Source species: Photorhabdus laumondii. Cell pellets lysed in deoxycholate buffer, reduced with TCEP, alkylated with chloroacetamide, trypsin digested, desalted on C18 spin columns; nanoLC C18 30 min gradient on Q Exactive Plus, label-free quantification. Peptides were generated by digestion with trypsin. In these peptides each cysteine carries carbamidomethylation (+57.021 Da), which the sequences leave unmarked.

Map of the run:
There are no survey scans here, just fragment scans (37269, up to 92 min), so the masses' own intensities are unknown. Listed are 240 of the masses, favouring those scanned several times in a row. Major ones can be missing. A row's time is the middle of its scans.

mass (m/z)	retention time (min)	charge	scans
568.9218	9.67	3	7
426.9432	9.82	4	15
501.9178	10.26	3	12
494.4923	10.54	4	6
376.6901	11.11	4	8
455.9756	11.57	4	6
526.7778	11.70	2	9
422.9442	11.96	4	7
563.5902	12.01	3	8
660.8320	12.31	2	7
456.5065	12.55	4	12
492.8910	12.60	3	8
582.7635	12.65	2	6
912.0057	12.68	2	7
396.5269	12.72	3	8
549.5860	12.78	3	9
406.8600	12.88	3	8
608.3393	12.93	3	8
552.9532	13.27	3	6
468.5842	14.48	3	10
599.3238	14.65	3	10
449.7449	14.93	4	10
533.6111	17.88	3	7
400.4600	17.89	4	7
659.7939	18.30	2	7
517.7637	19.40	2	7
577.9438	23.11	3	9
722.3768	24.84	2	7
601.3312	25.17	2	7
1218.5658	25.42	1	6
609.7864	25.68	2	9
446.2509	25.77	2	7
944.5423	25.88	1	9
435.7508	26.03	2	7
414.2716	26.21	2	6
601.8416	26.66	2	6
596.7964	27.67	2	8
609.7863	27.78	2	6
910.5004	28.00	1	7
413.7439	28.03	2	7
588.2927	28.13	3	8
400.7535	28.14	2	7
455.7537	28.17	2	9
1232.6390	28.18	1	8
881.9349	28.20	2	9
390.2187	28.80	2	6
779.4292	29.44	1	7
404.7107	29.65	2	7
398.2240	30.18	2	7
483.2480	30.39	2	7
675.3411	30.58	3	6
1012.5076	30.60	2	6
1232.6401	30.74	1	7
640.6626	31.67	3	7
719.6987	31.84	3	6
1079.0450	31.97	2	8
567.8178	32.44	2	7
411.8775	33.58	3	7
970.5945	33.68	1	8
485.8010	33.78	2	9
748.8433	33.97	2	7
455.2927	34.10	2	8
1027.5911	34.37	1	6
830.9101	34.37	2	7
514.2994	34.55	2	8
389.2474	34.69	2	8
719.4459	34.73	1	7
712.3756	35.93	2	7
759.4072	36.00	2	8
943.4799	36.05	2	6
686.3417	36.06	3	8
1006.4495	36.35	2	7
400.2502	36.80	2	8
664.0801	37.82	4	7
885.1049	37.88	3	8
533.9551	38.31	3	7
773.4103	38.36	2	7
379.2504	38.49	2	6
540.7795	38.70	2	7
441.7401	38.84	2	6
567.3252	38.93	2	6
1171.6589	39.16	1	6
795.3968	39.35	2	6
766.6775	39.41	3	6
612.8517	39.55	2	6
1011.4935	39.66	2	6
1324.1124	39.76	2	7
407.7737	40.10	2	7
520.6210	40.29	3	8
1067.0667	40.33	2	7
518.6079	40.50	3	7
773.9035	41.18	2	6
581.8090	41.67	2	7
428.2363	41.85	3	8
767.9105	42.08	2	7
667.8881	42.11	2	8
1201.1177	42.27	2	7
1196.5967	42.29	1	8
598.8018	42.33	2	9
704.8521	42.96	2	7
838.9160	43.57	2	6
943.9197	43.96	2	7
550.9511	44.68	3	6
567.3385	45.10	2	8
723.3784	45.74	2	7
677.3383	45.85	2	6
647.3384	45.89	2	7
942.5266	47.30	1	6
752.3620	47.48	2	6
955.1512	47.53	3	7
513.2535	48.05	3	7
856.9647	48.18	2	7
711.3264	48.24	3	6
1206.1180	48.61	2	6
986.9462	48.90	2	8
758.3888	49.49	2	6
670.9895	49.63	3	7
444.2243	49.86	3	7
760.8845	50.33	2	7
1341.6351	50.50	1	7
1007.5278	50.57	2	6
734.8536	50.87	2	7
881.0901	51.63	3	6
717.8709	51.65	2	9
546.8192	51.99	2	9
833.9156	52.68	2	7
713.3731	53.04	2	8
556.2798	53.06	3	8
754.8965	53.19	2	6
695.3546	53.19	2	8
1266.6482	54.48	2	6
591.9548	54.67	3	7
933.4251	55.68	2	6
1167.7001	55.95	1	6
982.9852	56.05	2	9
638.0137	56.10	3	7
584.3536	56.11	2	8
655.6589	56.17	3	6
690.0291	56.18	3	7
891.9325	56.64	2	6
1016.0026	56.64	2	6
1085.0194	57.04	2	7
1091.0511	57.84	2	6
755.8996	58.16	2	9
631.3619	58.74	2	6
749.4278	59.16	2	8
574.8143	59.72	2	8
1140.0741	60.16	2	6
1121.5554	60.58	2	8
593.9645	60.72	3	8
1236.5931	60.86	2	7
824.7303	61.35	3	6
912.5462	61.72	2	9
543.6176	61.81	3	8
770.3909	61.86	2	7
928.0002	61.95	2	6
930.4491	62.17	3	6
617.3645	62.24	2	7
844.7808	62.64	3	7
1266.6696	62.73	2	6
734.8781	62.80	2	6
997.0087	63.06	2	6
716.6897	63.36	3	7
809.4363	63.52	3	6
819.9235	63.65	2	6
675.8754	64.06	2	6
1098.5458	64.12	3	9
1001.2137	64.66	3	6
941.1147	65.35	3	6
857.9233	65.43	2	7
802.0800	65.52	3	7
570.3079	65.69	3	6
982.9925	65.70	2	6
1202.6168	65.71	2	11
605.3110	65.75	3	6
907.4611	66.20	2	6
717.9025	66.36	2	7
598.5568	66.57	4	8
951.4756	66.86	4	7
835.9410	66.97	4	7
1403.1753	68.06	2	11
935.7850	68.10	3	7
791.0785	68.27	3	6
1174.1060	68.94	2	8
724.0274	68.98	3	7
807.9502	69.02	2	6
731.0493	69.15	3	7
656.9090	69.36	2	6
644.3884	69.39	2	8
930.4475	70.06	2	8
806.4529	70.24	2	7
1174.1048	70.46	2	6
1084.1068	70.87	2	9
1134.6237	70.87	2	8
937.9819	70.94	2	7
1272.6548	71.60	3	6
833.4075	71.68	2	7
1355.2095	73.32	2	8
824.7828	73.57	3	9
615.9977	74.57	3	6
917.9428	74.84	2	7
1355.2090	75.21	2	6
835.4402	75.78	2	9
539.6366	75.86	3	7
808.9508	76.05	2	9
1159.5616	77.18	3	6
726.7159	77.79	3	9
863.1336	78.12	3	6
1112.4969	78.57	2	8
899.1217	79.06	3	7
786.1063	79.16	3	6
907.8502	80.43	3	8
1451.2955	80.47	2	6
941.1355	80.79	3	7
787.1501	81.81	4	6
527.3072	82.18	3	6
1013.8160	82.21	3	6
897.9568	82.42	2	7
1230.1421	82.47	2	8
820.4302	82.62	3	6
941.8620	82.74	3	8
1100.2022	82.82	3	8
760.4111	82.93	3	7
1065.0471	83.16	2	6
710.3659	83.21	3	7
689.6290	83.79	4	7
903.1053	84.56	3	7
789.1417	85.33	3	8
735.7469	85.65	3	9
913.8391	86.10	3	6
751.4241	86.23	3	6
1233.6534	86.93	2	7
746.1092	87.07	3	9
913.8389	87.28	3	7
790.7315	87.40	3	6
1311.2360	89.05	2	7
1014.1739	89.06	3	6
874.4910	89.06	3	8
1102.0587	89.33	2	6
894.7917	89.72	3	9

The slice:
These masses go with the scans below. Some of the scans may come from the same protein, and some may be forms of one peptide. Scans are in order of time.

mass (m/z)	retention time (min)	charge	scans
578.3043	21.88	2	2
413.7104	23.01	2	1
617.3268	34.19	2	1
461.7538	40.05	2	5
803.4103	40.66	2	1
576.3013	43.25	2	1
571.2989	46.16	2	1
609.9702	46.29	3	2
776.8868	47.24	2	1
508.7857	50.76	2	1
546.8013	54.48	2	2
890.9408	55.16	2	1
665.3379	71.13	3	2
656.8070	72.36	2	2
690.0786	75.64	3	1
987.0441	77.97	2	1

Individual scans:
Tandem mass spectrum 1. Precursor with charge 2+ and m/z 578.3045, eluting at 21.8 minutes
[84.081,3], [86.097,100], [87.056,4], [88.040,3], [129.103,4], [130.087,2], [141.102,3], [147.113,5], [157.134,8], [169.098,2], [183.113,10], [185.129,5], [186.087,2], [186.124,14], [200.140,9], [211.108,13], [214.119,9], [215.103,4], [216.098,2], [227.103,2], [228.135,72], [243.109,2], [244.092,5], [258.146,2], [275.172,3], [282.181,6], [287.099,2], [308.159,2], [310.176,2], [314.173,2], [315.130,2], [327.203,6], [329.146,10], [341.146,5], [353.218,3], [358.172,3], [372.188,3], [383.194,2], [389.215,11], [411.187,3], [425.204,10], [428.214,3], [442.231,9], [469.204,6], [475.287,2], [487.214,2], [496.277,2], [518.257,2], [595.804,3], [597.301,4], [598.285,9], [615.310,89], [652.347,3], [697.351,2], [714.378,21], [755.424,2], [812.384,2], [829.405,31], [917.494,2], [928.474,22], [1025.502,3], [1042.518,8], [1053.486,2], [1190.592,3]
Labelled peaks:
84.081  immonium K-NH3
86.097  immonium L/I
87.056  immonium N
88.040  immonium D
129.103  y1-H2O+
130.087  y1-NH3+
147.113  y1+
186.124  int NV-CO
200.140  a2+
211.108  b2-NH3+
214.119  int NV
215.103  int VD
216.098  int EN-CO
227.103  int PE
228.135  b2+
243.109  int NQ
244.092  int EN
258.146  y2-NH3+
275.172  y2+
308.159  y5++
310.176  b3-NH3+
314.173  int VDV
327.203  b3+
329.146  int NVD
341.146  int PEN
372.188  y3-NH3+
389.215  y3+
425.204  b4-NH3+
428.214  int NVDV
442.231  b4+
469.204  int PENQ
518.257  y4+
597.301  y5-H2O+
598.285  y5-NH3+
615.310  y5+
697.351  y6-NH3+
714.378  y6+
812.384  y7-NH3+
829.405  y7+
928.474  y8+
1042.518  y9+
Top hit: INVDVPENQK (prob. 0.99)
From: NADPH:quinone reductase (GPY51_22880, A0A6L9JQG5)

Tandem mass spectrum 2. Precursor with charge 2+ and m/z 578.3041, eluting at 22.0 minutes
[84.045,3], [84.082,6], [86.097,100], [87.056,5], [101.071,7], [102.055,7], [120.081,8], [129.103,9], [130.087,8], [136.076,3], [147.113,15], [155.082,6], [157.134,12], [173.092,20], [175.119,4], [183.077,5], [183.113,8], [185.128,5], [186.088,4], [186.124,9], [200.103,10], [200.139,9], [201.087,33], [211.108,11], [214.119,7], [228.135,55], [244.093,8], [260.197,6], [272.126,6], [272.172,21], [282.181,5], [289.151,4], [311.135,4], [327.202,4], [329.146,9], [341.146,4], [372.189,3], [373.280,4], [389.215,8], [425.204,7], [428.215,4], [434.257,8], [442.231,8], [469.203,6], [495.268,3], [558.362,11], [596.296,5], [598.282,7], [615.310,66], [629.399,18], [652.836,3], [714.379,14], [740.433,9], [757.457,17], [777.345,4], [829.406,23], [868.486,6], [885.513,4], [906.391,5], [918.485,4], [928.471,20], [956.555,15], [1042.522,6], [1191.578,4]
The same precursor as scan 1 and at about the same time. Shared peaks include that scan's b4+, y1+, y3+, y5+, y6+, y7+, y8+ and y9+.
Labelled peaks:
84.045  immonium E-H2O
84.082  immonium K-NH3
86.097  immonium L/I
87.056  immonium N
101.071  immonium Q
102.055  immonium E
129.103  y1-H2O+
130.087  y1-NH3+
147.113  y1+
186.124  int NV-CO
200.139  a2+
211.108  b2-NH3+
214.119  int NV
228.135  b2+
244.093  int EN
327.202  b3+
329.146  int NVD
341.146  int PEN
372.189  y3-NH3+
389.215  y3+
425.204  b4-NH3+
428.215  int NVDV
442.231  b4+
469.203  int PENQ
598.282  y5-NH3+
615.310  y5+
714.379  y6+
829.406  y7+
928.471  y8+
1042.522  y9+
Top hit: INVDVPENQK (prob. 0.99)
From: NADPH:quinone reductase (GPY51_22880, A0A6L9JQG5)
Likely also present: AEAQQAGQLLK (2+), giving b2+ 201.087, y2+ 260.197, b3+ 272.126, y3+ 373.280, y5+ 558.362, y6+ 629.399, y7+ 757.457, y8+ 885.513, y9+ 956.555

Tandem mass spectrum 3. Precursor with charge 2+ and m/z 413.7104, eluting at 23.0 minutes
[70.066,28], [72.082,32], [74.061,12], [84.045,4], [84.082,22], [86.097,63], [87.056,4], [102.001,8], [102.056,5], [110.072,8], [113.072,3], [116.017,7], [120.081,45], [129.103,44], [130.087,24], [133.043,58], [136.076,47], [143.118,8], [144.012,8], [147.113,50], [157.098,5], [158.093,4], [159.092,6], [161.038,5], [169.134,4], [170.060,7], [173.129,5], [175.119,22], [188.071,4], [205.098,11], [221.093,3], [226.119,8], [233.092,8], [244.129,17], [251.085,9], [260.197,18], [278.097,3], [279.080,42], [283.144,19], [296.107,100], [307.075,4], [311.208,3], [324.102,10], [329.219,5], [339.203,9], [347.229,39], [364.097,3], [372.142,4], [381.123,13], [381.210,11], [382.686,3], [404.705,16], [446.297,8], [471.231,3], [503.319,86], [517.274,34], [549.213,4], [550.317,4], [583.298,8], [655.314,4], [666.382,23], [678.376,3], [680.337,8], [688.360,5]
Labelled peaks:
72.082  immonium V
84.082  immonium K-NH3
86.097  immonium L/I
129.103  y1-H2O+
130.087  y1-NH3+
133.043  a1+
136.076  immonium Y
147.113  y1+
157.098  int GV
221.093  int YG
226.119  int GVS-H2O
244.129  int GVS
260.197  y2+
296.107  a2+
324.102  b2+
329.219  y3-H2O+
347.229  y3+
381.123  b3+
404.705  precursor-H2O++
446.297  y4+
503.319  y5+
549.213  b5-H2O+
666.382  y6+
Top hit: CYGVSLK (prob. 0.99)
From: DUF2282 domain-containing protein (GPY51_12465, A0A6L9JPI9)

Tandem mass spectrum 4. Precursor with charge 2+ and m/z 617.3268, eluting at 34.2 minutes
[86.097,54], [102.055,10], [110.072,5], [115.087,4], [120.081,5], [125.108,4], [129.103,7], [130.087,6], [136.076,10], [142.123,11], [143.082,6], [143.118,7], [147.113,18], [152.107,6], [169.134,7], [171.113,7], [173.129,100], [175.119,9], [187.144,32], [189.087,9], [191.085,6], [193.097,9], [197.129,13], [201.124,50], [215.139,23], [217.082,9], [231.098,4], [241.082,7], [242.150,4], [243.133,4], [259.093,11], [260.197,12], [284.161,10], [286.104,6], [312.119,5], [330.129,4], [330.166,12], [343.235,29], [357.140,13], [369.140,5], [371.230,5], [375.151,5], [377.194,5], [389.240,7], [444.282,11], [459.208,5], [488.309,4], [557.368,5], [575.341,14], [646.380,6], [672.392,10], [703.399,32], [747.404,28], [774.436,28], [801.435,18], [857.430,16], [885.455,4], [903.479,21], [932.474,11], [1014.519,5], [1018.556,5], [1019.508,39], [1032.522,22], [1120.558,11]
Labelled peaks:
86.097  immonium L/I
102.055  immonium E
129.103  y1-H2O+
130.087  y1-NH3+
147.113  y1+
187.144  a2+
197.129  b2-H2O+
215.139  b2+
284.161  b3-H2O+
343.235  y3+
444.282  y4+
557.368  y5+
672.392  y6+
801.435  y7+
932.474  y8+
1019.508  y9+
1120.558  y10+
Top hit: LTSMEDITPVK (prob. 0.99)
From: Type I-F CRISPR-associated protein Csy1 (csy1, A0A6L9JH04)
Likely also present: SLEEAGASVEIK (2+), giving b2+ 201.124, y2+ 260.197, b3+ 330.166, y3+ 389.240, b4+ 459.208, y4+ 488.309, y5+ 575.341, y6+ 646.380, y7+ 703.399, y8+ 774.436, y9+ 903.479, y10+ 1032.522

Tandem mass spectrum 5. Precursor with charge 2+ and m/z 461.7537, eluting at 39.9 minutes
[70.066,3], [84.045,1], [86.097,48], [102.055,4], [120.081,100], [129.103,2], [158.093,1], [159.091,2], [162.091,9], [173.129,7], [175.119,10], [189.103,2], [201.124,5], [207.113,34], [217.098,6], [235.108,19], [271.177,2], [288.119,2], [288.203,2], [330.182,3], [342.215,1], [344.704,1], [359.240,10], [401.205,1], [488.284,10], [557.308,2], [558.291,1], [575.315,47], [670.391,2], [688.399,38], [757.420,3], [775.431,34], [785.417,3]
Labelled peaks:
84.045  immonium E-H2O
86.097  immonium L/I
102.055  immonium E
120.081  immonium F
158.093  y1-NH3+
173.129  int SL-CO
175.119  y1+
201.124  int SL
207.113  a2+
217.098  b2-H2O+
235.108  b2+
271.177  y2-NH3+
288.119  int SEA
288.203  y2+
330.182  b3-H2O+
342.215  y3-NH3+
344.704  y6++
359.240  y3+
401.205  int LSEA
488.284  y4+
557.308  y5-H2O+
558.291  y5-NH3+
575.315  y5+
670.391  y6-H2O+
688.399  y6+
757.420  y7-H2O+
775.431  y7+
Top hit: FSLSEAIR (prob. 0.99)
From: NADPH:quinone reductase (GPY51_22880, A0A6L9JQG5)

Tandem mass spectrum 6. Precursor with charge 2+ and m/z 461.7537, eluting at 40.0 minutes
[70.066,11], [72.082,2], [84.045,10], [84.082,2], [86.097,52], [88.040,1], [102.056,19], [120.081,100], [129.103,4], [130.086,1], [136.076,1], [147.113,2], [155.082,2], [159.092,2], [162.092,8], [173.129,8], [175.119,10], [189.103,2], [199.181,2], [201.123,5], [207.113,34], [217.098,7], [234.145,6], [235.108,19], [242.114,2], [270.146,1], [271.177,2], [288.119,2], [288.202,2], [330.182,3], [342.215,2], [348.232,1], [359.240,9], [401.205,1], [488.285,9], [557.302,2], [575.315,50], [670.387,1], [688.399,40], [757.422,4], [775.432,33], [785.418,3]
The same precursor as scan 5 and at about the same time. The peaks in common include that scan's b2+, y1+, y2+, y3+, y4+, y5+, y6+ and y7+.
Labelled peaks:
84.045  immonium E-H2O
86.097  immonium L/I
102.056  immonium E
120.081  immonium F
173.129  int SL-CO
175.119  y1+
201.123  int SL
207.113  a2+
217.098  b2-H2O+
235.108  b2+
271.177  y2-NH3+
288.119  int SEA
288.202  y2+
330.182  b3-H2O+
342.215  y3-NH3+
359.240  y3+
401.205  int LSEA
488.285  y4+
557.302  y5-H2O+
575.315  y5+
670.387  y6-H2O+
688.399  y6+
757.422  y7-H2O+
775.432  y7+
Top hit: FSLSEAIR (prob. 0.99)
From: NADPH:quinone reductase (GPY51_22880, A0A6L9JQG5)

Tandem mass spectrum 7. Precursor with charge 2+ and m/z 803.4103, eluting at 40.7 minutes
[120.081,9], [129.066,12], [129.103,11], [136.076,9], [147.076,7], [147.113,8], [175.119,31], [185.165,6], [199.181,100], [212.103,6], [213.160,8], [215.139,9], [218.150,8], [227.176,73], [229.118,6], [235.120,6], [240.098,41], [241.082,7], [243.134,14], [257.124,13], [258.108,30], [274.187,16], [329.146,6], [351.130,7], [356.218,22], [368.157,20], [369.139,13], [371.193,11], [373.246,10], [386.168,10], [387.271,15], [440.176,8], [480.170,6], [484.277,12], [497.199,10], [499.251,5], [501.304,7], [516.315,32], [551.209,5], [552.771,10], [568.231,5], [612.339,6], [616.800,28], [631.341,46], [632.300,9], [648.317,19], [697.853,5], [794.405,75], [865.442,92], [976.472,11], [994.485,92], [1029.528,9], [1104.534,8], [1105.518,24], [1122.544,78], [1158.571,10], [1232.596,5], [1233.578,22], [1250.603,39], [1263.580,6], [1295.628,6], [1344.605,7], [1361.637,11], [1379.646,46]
Labelled peaks:
136.076  immonium Y
175.119  y1+
185.165  int IV-CO
199.181  a2+
213.160  int IV
215.139  int LE-CO
227.176  b2+
240.098  int EQ-H2O
243.134  int LE
257.124  int QQ
258.108  int EQ
274.187  y2+
329.146  int QEA
356.218  b3+
368.157  int EQQ-H2O
371.193  int LEQ
386.168  int EQQ
387.271  y3+
484.277  b4+
499.251  int LEQQ
516.315  y4+
552.771  y9-H2O++
612.339  b5+
616.800  y10-H2O++
631.341  y5+
794.405  y6+
865.442  y7+
976.472  y8-H2O+
994.485  y8+
1104.534  y9-H2O+
1105.518  y9-NH3+
1122.544  y9+
1232.596  y10-H2O+
1233.578  y10-NH3+
1250.603  y10+
1361.637  y11-H2O+
1379.646  y11+
Top hit: LLEQQEAYDEIVR (prob. 0.99)
From: Antitoxin ParD (GPY51_06935, A0A6L9JKE8)

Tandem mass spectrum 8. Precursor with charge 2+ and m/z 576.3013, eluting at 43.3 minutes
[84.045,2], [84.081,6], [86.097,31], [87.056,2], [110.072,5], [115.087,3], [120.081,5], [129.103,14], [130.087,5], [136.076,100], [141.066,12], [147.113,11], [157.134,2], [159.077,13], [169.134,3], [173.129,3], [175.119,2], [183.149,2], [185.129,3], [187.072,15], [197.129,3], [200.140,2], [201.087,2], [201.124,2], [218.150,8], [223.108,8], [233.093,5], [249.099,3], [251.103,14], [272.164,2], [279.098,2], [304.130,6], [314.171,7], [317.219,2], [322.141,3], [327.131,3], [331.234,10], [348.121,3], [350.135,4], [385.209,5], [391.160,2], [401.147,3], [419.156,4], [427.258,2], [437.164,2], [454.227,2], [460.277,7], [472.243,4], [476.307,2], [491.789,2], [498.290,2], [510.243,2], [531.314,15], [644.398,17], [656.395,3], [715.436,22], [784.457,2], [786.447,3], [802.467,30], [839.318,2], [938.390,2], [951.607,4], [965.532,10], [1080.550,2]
Labelled peaks:
84.045  immonium E-H2O
84.081  immonium K-NH3
86.097  immonium L/I
129.103  y1-H2O+
130.087  y1-NH3+
136.076  immonium Y
147.113  y1+
157.134  int AL-CO
159.077  a2+
185.129  int AL
187.072  b2+
200.140  y2-H2O+
201.087  int AE
201.124  y2-NH3+
218.150  y2+
223.108  int YS-CO
233.093  int YS-H2O
251.103  int YS
272.164  int SAL
279.098  int DY
314.171  int LAE
322.141  a3+
331.234  y3+
350.135  b3+
385.209  int ALAE
419.156  b4-H2O+
427.258  int LAEL
437.164  b4+
460.277  y4+
531.314  y5+
644.398  y6+
715.436  y7+
784.457  y8-H2O+
802.467  y8+
965.532  y9+
1080.550  y10+
Top hit: ADYSALAELAK (prob. 0.99)
From: Type I-F CRISPR-associated protein Csy1 (csy1, A0A6L9JH04)

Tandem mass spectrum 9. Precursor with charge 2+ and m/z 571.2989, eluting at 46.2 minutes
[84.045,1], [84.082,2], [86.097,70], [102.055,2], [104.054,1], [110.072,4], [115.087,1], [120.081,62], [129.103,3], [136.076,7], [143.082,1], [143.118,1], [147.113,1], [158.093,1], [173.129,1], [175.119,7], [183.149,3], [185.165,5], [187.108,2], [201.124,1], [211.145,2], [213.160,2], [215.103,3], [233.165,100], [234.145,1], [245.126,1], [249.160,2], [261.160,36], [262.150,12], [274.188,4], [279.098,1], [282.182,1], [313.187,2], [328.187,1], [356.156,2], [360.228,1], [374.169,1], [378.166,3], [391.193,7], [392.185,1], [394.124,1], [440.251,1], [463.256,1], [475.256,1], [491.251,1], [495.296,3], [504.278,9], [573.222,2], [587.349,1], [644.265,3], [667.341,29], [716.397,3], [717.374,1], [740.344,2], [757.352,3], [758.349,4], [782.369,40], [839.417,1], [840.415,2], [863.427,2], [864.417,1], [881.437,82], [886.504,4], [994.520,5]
Labelled peaks:
84.045  immonium E-H2O
86.097  immonium L/I
102.055  immonium E
120.081  immonium F
136.076  immonium Y
158.093  y1-NH3+
175.119  y1+
185.165  int IV-CO
187.108  int VD-CO
213.160  int IV
215.103  int VD
233.165  a2+
245.126  y2-NH3+
261.160  b2+
262.150  y2+
279.098  int DY
328.187  int IVD
360.228  b3+
374.169  y3-NH3+
378.166  int VDY
391.193  y3+
392.185  int DYI
475.256  b4+
491.251  int IVDY
504.278  y4+
667.341  y5+
782.369  y6+
863.427  y7-H2O+
864.417  y7-NH3+
881.437  y7+
994.520  y8+
Top hit: FIVDYIESR (prob. 0.99)
From: Type I-F CRISPR-associated protein Csy1 (csy1, A0A6L9JH04)
Likely also present: DRGEDALIVYDDLSK (3+), giving y1+ 147.113, y2+ 234.145, b5+ 573.222, b6+ 644.265, y6+ 740.344, b7+ 757.352, y7+ 839.417

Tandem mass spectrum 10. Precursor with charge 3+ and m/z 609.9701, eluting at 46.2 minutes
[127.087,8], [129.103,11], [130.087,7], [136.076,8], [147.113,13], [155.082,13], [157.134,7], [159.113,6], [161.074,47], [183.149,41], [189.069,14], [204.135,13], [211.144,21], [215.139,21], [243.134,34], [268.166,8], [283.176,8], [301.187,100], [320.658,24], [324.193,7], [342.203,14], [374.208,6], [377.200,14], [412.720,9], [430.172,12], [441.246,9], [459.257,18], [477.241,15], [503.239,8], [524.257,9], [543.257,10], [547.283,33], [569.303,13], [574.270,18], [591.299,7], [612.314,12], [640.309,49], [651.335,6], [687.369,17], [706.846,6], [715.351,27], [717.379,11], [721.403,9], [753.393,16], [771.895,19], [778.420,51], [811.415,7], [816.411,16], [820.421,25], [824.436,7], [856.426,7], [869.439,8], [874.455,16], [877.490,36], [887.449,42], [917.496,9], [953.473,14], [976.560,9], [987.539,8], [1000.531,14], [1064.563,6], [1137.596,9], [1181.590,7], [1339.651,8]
Labelled peaks:
129.103  y1-H2O+
130.087  y1-NH3+
147.113  y1+
543.257  b5-H2O+
721.403  y6+
778.420  y7+
Top hit: M[+15.9949]KSPTSPTGFGQLDAFK (prob. 0.60)
From: DUF2282 domain-containing protein (GPY51_12465, A0A6L9JPI9), if the peptide is right

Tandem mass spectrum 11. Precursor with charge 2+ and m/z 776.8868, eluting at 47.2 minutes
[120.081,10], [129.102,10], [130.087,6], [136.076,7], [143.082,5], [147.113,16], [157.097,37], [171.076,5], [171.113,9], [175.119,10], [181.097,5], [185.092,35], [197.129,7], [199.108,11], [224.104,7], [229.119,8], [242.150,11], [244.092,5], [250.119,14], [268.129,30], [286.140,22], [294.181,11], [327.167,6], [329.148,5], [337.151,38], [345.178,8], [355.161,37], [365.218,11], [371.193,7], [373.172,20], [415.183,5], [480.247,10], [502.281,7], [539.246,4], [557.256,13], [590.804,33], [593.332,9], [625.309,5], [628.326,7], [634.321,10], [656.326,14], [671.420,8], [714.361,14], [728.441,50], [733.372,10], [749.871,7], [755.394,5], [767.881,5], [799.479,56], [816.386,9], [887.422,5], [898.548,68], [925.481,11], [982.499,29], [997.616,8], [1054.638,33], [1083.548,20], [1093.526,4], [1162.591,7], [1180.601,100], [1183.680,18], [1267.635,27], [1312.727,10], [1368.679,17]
Labelled peaks:
120.081  immonium F
129.102  y1-H2O+
130.087  y1-NH3+
147.113  y1+
157.097  a2+
171.113  int PT-CO
181.097  int PT-H2O
185.092  b2+
199.108  int PT
229.119  int LD
268.129  b3-H2O+
286.140  b3+
294.181  y2+
345.178  a4+
355.161  b4-H2O+
365.218  y3+
373.172  b4+
480.247  y4+
590.804  y11++
593.332  y5+
625.309  y12-H2O++
634.321  y12++
733.372  y14++
767.881  precursor-H2O++
925.481  y8+
982.499  y9+
1083.548  y10+
1162.591  y11-H2O+
1180.601  y11+
1267.635  y12+
1368.679  y13+
Top hit: SPTSPTGFGQLDAFK (prob. 0.99)
From: DUF2282 domain-containing protein (GPY51_12465, A0A6L9JPI9)
Likely also present: AAVEEGVVAGGGVALVR (2+), giving b2+ 143.082, y1+ 175.119, b3+ 242.150, b4+ 371.193, b6+ 557.256, b7+ 656.326, y7+ 671.420, y8+ 728.441, b8+ 755.394, y9+ 799.479, y10+ 898.548, y11+ 997.616, y12+ 1054.638, y13+ 1183.680, y14+ 1312.727

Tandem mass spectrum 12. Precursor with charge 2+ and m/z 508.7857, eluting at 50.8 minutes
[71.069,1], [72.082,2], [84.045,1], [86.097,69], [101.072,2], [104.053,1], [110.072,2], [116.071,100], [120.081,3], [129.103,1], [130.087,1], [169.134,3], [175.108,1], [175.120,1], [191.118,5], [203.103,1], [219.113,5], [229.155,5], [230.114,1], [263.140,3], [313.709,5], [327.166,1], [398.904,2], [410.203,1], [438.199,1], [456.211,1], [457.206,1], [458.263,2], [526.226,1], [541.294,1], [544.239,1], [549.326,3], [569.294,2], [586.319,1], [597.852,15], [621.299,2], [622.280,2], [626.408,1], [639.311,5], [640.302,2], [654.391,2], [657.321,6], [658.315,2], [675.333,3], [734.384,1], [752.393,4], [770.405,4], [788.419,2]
Labelled peaks:
84.045  immonium Q-NH3
86.097  immonium L/I
101.072  immonium Q
116.071  y1+
175.108  a2+
203.103  b2+
229.155  y2+
230.114  int TQ
457.206  b5-H2O+
544.239  b6-H2O+
657.321  b7-H2O+
658.315  b7-H2O+ isotope
675.333  b7+
770.405  b8-H2O+
788.419  b8+
Top hit: TTQGSSLLIP (prob. 0.90)
From: NADPH:quinone reductase (GPY51_22880, A0A6L9JQG5)

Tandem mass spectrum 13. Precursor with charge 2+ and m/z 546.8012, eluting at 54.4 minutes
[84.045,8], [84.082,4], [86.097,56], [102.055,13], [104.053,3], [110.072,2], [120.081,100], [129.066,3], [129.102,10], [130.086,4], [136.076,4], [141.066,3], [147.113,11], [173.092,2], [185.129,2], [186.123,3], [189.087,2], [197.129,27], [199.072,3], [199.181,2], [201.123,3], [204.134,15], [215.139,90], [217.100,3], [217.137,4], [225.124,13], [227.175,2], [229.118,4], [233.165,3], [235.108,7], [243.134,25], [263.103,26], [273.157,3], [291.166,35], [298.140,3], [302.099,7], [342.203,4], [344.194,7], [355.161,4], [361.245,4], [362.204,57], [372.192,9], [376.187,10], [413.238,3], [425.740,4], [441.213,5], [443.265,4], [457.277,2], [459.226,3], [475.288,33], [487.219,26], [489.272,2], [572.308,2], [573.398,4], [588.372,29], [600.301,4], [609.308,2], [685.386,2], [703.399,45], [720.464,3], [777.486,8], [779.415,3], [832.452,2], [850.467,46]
Labelled peaks:
84.045  immonium E-H2O
84.082  immonium K-NH3
86.097  immonium L/I
102.055  a1+
120.081  immonium F
129.102  y1-H2O+
130.086  y1-NH3+
147.113  y1+
185.129  int IA
186.123  y2-H2O+
199.181  int LI-CO
201.123  int DL-CO
204.134  y2+
215.139  a2+
225.124  b2-H2O+
227.175  int LI
229.118  int DL
235.108  int FD-CO
243.134  b2+
263.103  int FD
273.157  y3-H2O+
291.166  y3+
342.203  int DLI
344.194  y4-H2O+
362.204  y4+
372.192  b3-H2O+
376.187  int LFD
413.238  int DLIA
425.740  y8++
457.277  y5-H2O+
475.288  y5+
487.219  b4-H2O+
489.272  int LFDL
588.372  y6+
600.301  b5-H2O+
685.386  y7-H2O+
703.399  y7+
832.452  y8-H2O+
850.467  y8+
Top hit: ELFDLIASGK (prob. 0.99)
From: NADPH:quinone reductase (GPY51_22880, A0A6L9JQG5)

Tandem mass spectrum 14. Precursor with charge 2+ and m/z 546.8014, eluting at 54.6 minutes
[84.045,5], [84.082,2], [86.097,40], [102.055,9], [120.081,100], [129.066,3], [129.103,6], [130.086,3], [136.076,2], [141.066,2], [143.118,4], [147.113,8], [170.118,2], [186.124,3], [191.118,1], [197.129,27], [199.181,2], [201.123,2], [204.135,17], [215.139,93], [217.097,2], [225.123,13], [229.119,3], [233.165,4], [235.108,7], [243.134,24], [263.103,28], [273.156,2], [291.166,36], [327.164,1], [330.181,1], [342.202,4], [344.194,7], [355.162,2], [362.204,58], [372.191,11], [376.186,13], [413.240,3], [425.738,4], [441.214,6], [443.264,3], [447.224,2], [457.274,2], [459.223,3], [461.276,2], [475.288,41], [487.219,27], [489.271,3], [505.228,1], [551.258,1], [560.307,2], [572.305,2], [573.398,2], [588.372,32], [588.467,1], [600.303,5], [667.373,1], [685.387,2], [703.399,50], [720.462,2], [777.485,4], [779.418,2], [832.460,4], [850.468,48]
Same precursor as scan 13 and at about the same time. The peaks in common include that scan's y2+, y3+, y4+, y5+, y6+, y7+, y8+ and y8++.
Labelled peaks:
84.045  immonium E-H2O
84.082  immonium K-NH3
86.097  immonium L/I
102.055  a1+
120.081  immonium F
129.103  y1-H2O+
130.086  y1-NH3+
147.113  y1+
186.124  y2-H2O+
201.123  int DL-CO
204.135  y2+
215.139  a2+
225.123  b2-H2O+
229.119  int DL
235.108  int FD-CO
243.134  b2+
263.103  int FD
273.156  y3-H2O+
291.166  y3+
342.202  int DLI
344.194  y4-H2O+
362.204  y4+
372.191  b3-H2O+
376.186  int LFD
413.240  int DLIA
425.738  y8++
457.274  y5-H2O+
475.288  y5+
487.219  b4-H2O+
489.271  int LFDL
505.228  b4+
588.372  y6+
600.303  b5-H2O+
685.387  y7-H2O+
703.399  y7+
832.460  y8-H2O+
850.468  y8+
Top hit: ELFDLIASGK (prob. 0.99)
From: NADPH:quinone reductase (GPY51_22880, A0A6L9JQG5)

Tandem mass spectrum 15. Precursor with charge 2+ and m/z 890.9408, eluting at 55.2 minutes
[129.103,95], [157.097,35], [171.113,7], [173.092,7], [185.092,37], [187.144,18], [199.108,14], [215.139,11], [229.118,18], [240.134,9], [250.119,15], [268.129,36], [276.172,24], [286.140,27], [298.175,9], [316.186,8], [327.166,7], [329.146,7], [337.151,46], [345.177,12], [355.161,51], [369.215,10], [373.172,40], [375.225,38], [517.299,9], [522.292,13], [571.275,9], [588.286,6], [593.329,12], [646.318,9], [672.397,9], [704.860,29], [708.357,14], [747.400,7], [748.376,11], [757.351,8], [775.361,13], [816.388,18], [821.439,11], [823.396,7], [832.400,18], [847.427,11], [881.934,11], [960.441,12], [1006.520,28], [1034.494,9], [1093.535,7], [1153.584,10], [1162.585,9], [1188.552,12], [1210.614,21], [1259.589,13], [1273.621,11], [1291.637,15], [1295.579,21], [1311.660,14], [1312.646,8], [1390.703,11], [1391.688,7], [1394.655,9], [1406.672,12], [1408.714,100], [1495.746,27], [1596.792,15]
Against scan 11, this peptide measures about 228.11 Da heavier. Recurring here: scan 11's b2+, b3+ and b4+. Moved by the same mass: scan 11's y1+ to 375.225 (y3+ here), y2+ to 522.292 (y4+ here), y3+ to 593.329 (y5+ here), y4+ to 708.357 (y6+ here), y5+ to 821.439 (y7+ here).
Labelled peaks:
157.097  a2+
171.113  int PT-CO
185.092  b2+
199.108  int PT
229.118  y2-H2O+
268.129  b3-H2O+
276.172  int FK
286.140  b3+
345.177  a4+
355.161  b4-H2O+
373.172  b4+
375.225  y3+
522.292  y4+
571.275  b6+
588.286  int PTGFGQ
593.329  y5+
704.860  y13++
708.357  y6+
748.376  y14++
757.351  b8-H2O+
775.361  b8+
821.439  y7+
823.396  b16-H2O++
847.427  y16++
881.934  precursor-H2O++
960.441  b10+
1006.520  y9+
1153.584  y10+
1188.552  b12+
1210.614  y11+
1259.589  b13+
1311.660  y12+
1312.646  y12+ isotope
1390.703  y13-H2O+
1391.688  y13-NH3+
1406.672  b14+
1408.714  y13+
1495.746  y14+
1596.792  y15+
Top hit: SPTSPTGFGQLDAFKEV (prob. 0.99)
From: DUF2282 domain-containing protein (GPY51_12465, A0A6L9JPI9)

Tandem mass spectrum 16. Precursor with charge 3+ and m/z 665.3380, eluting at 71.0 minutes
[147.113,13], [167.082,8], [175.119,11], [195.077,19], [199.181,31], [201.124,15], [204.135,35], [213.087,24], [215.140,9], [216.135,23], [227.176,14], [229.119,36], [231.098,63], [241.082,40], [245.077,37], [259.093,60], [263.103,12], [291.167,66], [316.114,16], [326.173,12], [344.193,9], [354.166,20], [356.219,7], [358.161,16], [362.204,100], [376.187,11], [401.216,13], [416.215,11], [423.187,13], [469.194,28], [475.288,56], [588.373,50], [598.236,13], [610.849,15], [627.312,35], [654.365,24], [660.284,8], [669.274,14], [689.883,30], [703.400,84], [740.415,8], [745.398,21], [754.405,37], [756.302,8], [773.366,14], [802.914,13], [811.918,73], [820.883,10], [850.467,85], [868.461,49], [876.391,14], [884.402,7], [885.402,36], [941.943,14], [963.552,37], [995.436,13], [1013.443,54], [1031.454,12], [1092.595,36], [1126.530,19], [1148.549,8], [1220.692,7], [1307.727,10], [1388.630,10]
Against scan 14, this peptide measures about 901.40 Da heavier. Recurring here: scan 14's y1+, y2+, y3+, y4+, y5+, y6+, y7+ and y8+.
Labelled peaks:
147.113  y1+
199.181  int LI-CO
201.124  int LD-CO
204.135  y2+
216.135  int SK
227.176  int LI
229.119  int LD
231.098  a2+
241.082  b2-H2O+
245.077  int DE
259.093  b2+
263.103  int FD
291.167  y3+
316.114  int DEA
344.193  y4-H2O+
354.166  b3-H2O+
358.161  int ELD
362.204  y4+
376.187  int LFD
416.215  int EASK
469.194  b4-H2O+
475.288  y5+
588.373  y6+
598.236  b5-H2O+
610.849  y11++
654.365  y12++
669.274  b6-H2O+
689.883  y13++
703.400  y7+
745.398  y14-H2O++
754.405  y14++
756.302  b7-H2O+
802.914  y15-H2O++
811.918  y15++
850.467  y8+
868.461  y16++
884.402  b8-H2O+
963.552  y9+
1013.443  b9-H2O+
1031.454  b9+
1092.595  y10+
1126.530  b10-H2O+
1220.692  y11+
1307.727  y12+
1388.630  b12-H2O+
Top hit: EELDEASKELFDLIASGK (prob. 0.99)
From: NADPH:quinone reductase (GPY51_22880, A0A6L9JQG5)

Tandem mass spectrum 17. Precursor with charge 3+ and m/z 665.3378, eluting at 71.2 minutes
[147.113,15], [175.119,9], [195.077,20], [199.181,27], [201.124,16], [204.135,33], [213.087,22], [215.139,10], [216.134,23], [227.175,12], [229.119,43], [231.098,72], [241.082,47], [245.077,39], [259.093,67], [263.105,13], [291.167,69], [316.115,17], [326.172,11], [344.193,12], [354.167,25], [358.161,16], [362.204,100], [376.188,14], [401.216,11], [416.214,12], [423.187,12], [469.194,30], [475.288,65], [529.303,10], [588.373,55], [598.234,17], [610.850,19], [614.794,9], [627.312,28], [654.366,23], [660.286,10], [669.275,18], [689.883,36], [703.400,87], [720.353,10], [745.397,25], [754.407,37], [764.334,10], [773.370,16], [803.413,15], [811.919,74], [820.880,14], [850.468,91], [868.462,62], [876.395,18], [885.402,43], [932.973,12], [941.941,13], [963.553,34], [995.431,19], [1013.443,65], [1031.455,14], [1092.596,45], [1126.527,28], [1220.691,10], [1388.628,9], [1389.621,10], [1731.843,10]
The same precursor as scan 16 and at about the same time. Shared peaks include that scan's y10+, y11+, y11++, y12++, y13++, y14++, y15++ and y16++.
Labelled peaks:
147.113  y1+
199.181  int LI-CO
201.124  int LD-CO
204.135  y2+
216.134  int SK
227.175  int LI
229.119  int LD
231.098  a2+
241.082  b2-H2O+
245.077  int DE
259.093  b2+
263.105  int FD
291.167  y3+
316.115  int DEA
344.193  y4-H2O+
354.167  b3-H2O+
358.161  int ELD
362.204  y4+
376.188  int LFD
416.214  int EASK
469.194  b4-H2O+
475.288  y5+
588.373  y6+
598.234  b5-H2O+
610.850  y11++
654.366  y12++
669.275  b6-H2O+
689.883  y13++
703.400  y7+
745.397  y14-H2O++
754.407  y14++
803.413  y15-NH3++
811.919  y15++
850.468  y8+
868.462  y16++
963.553  y9+
1013.443  b9-H2O+
1031.455  b9+
1092.596  y10+
1126.527  b10-H2O+
1220.691  y11+
1388.628  b12-H2O+
1389.621  b12-H2O+ isotope
Top hit: EELDEASKELFDLIASGK (prob. 0.99)
From: NADPH:quinone reductase (GPY51_22880, A0A6L9JQG5)

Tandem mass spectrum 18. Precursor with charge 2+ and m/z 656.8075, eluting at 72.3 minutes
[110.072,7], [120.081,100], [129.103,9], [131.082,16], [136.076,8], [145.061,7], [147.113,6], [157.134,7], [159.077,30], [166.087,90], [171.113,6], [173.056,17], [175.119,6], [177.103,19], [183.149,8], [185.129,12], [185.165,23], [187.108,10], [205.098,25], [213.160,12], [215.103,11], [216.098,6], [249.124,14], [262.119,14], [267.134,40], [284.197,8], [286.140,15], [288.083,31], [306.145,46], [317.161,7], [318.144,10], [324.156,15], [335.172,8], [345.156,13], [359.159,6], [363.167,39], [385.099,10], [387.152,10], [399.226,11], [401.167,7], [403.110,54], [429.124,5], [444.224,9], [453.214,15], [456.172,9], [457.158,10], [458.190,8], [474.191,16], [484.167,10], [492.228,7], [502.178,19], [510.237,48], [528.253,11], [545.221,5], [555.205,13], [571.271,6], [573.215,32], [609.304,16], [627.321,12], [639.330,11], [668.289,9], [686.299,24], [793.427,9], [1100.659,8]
Labelled peaks: no assignments
Top hit: no reliable match

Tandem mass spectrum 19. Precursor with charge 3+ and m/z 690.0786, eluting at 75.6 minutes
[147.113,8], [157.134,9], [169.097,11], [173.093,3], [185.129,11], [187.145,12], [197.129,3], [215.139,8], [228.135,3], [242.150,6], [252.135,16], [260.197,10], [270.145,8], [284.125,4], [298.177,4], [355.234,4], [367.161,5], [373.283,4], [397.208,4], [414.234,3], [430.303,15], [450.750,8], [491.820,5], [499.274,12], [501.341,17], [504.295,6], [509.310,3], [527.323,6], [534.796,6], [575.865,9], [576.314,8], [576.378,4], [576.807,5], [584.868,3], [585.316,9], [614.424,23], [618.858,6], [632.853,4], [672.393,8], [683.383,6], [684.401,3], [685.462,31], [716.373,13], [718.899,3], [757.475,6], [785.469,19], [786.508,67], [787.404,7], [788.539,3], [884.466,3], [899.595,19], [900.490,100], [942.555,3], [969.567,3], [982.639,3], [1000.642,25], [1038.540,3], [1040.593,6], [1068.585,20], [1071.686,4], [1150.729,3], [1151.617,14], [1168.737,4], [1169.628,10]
Labelled peaks:
147.113  y1+
157.134  a2+
169.097  int PA
173.093  int AT
185.129  b2+
187.145  y3++
197.129  int TL-H2O
215.139  int TL
242.150  int LAG
252.135  int PAT-H2O
260.197  y2+
270.145  int PAT
284.125  int DPA
355.234  int LAGL
373.283  y3+
397.208  int PAID
430.303  y4+
450.750  b8++
491.820  y10-H2O++
499.274  b9++
501.341  y5+
504.295  b4+
534.796  b10++
575.865  y12-H2O++
576.314  b11-H2O++
576.807  b11-NH3++
584.868  y12++
585.316  b11++
614.424  y6+
632.853  b12-H2O++
683.383  b13-H2O++
684.401  precursor-NH3+++
685.462  y7+
718.899  b14-H2O++
757.475  a7+
785.469  b7+
786.508  y8+
899.595  y9+
900.490  b8+
942.555  y18++
969.567  y19-NH3++
982.639  y10-H2O+
1000.642  y10+
1040.593  a10+
1068.585  b10+
1071.686  y11+
1150.729  y12-H2O+
1151.617  b11-H2O+
1168.737  y12+
1169.628  b11+
Top hit: IAYRPAIDPATLTALAGLLK (prob. 0.99)
From: site-specific DNA-methyltransferase (adenine-specific) (GPY51_00915, A0A6L9JL74)

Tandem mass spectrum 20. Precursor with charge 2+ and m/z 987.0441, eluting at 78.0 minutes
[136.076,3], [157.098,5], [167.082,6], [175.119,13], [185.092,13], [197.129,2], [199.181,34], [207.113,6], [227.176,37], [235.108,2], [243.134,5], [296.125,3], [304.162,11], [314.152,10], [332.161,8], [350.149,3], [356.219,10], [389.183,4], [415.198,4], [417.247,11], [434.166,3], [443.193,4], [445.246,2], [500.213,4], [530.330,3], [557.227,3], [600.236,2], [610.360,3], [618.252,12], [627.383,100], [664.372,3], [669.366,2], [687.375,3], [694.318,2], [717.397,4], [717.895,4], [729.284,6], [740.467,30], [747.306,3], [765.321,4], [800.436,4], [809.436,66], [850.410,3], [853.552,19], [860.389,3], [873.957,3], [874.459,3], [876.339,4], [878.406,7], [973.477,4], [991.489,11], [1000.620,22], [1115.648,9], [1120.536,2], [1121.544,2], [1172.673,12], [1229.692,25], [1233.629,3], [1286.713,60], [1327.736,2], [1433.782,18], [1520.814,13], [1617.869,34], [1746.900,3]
Labelled peaks:
157.098  int PS-CO
167.082  int PS-H2O
175.119  y1+
185.092  int PS
199.181  a2+
207.113  int SF-CO
227.176  b2+
235.108  int SF
243.134  int LE
304.162  y2+
314.152  int PSF-H2O
332.161  int PSF
356.219  b3+
389.183  int PSFG
417.247  y3+
530.330  y4+
610.360  y5-NH3+
627.383  y5+
669.366  b6-H2O+
687.375  b6+
717.397  y13++
717.895  y13++ isotope
740.467  y6+
800.436  y15-H2O++
809.436  y15++
853.552  y7+
873.957  y16++
874.459  y16++ isotope
1000.620  y8+
1115.648  y9+
1120.536  b11+
1121.544  b11+ isotope
1172.673  y10+
1229.692  y11+
1233.629  b12+
1286.713  y12+
1433.782  y13+
1520.814  y14+
1617.869  y15+
1746.900  y16+
Top hit: LLEPSFGGGDFLLPIIER (prob. 0.99)
From: site-specific DNA-methyltransferase (adenine-specific) (GPY51_00915, A0A6L9JL74)

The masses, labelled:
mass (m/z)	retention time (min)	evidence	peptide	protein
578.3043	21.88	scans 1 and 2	INVDVPENQK	NADPH:quinone reductase (A0A6L9JQG5)
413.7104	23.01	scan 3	CYGVSLK	DUF2282 domain-containing protein (A0A6L9JPI9)
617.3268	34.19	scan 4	LTSMEDITPVK	csy1
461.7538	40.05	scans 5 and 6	FSLSEAIR	NADPH:quinone reductase (A0A6L9JQG5)
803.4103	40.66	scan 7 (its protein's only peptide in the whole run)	LLEQQEAYDEIVR	Antitoxin ParD (A0A6L9JKE8) (rests on one peptide)
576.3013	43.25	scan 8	ADYSALAELAK	csy1
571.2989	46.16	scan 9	FIVDYIESR	csy1
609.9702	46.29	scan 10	M[+15.9949]KSPTSPTGFGQLDAFK (uncertain)	DUF2282 domain-containing protein (A0A6L9JPI9), if the peptide is right
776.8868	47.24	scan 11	SPTSPTGFGQLDAFK	DUF2282 domain-containing protein (A0A6L9JPI9)
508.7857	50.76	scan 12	TTQGSSLLIP	NADPH:quinone reductase (A0A6L9JQG5)
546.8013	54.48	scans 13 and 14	ELFDLIASGK	NADPH:quinone reductase (A0A6L9JQG5)
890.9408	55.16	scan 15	SPTSPTGFGQLDAFKEV	DUF2282 domain-containing protein (A0A6L9JPI9)
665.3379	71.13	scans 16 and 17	EELDEASKELFDLIASGK	NADPH:quinone reductase (A0A6L9JQG5)
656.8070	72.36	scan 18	unknown	-
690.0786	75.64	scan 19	IAYRPAIDPATLTALAGLLK	site-specific DNA-methyltransferase (adenine-specific) (A0A6L9JL74)
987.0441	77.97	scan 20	LLEPSFGGGDFLLPIIER	site-specific DNA-methyltransferase (adenine-specific) (A0A6L9JL74)

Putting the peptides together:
- Scans 1, 2, 5, 6, 12, 13, 14, 16 and 17: 5 peptides of NADPH:quinone reductase (GPY51_22880, A0A6L9JQG5). These scans cover residues 274-309 and 318-327 of its 327 residues.
- Scans 3, 11 and 15: 3 peptides of DUF2282 domain-containing protein (GPY51_12465, A0A6L9JPI9). These scans cover residues 36-42 and 81-97 of its 97 residues. Scan 10 may belong here too.
- Scans 4, 8 and 9: 3 peptides of Type I-F CRISPR-associated protein Csy1 (csy1, A0A6L9JH04). These scans cover residues 9-17, 36-46 and 153-163 of its 452 residues.
- Scans 19 and 20: 2 peptides of site-specific DNA-methyltransferase (adenine-specific) (GPY51_00915, A0A6L9JL74). These scans cover residues 73-90 and 281-300 of its 582 residues.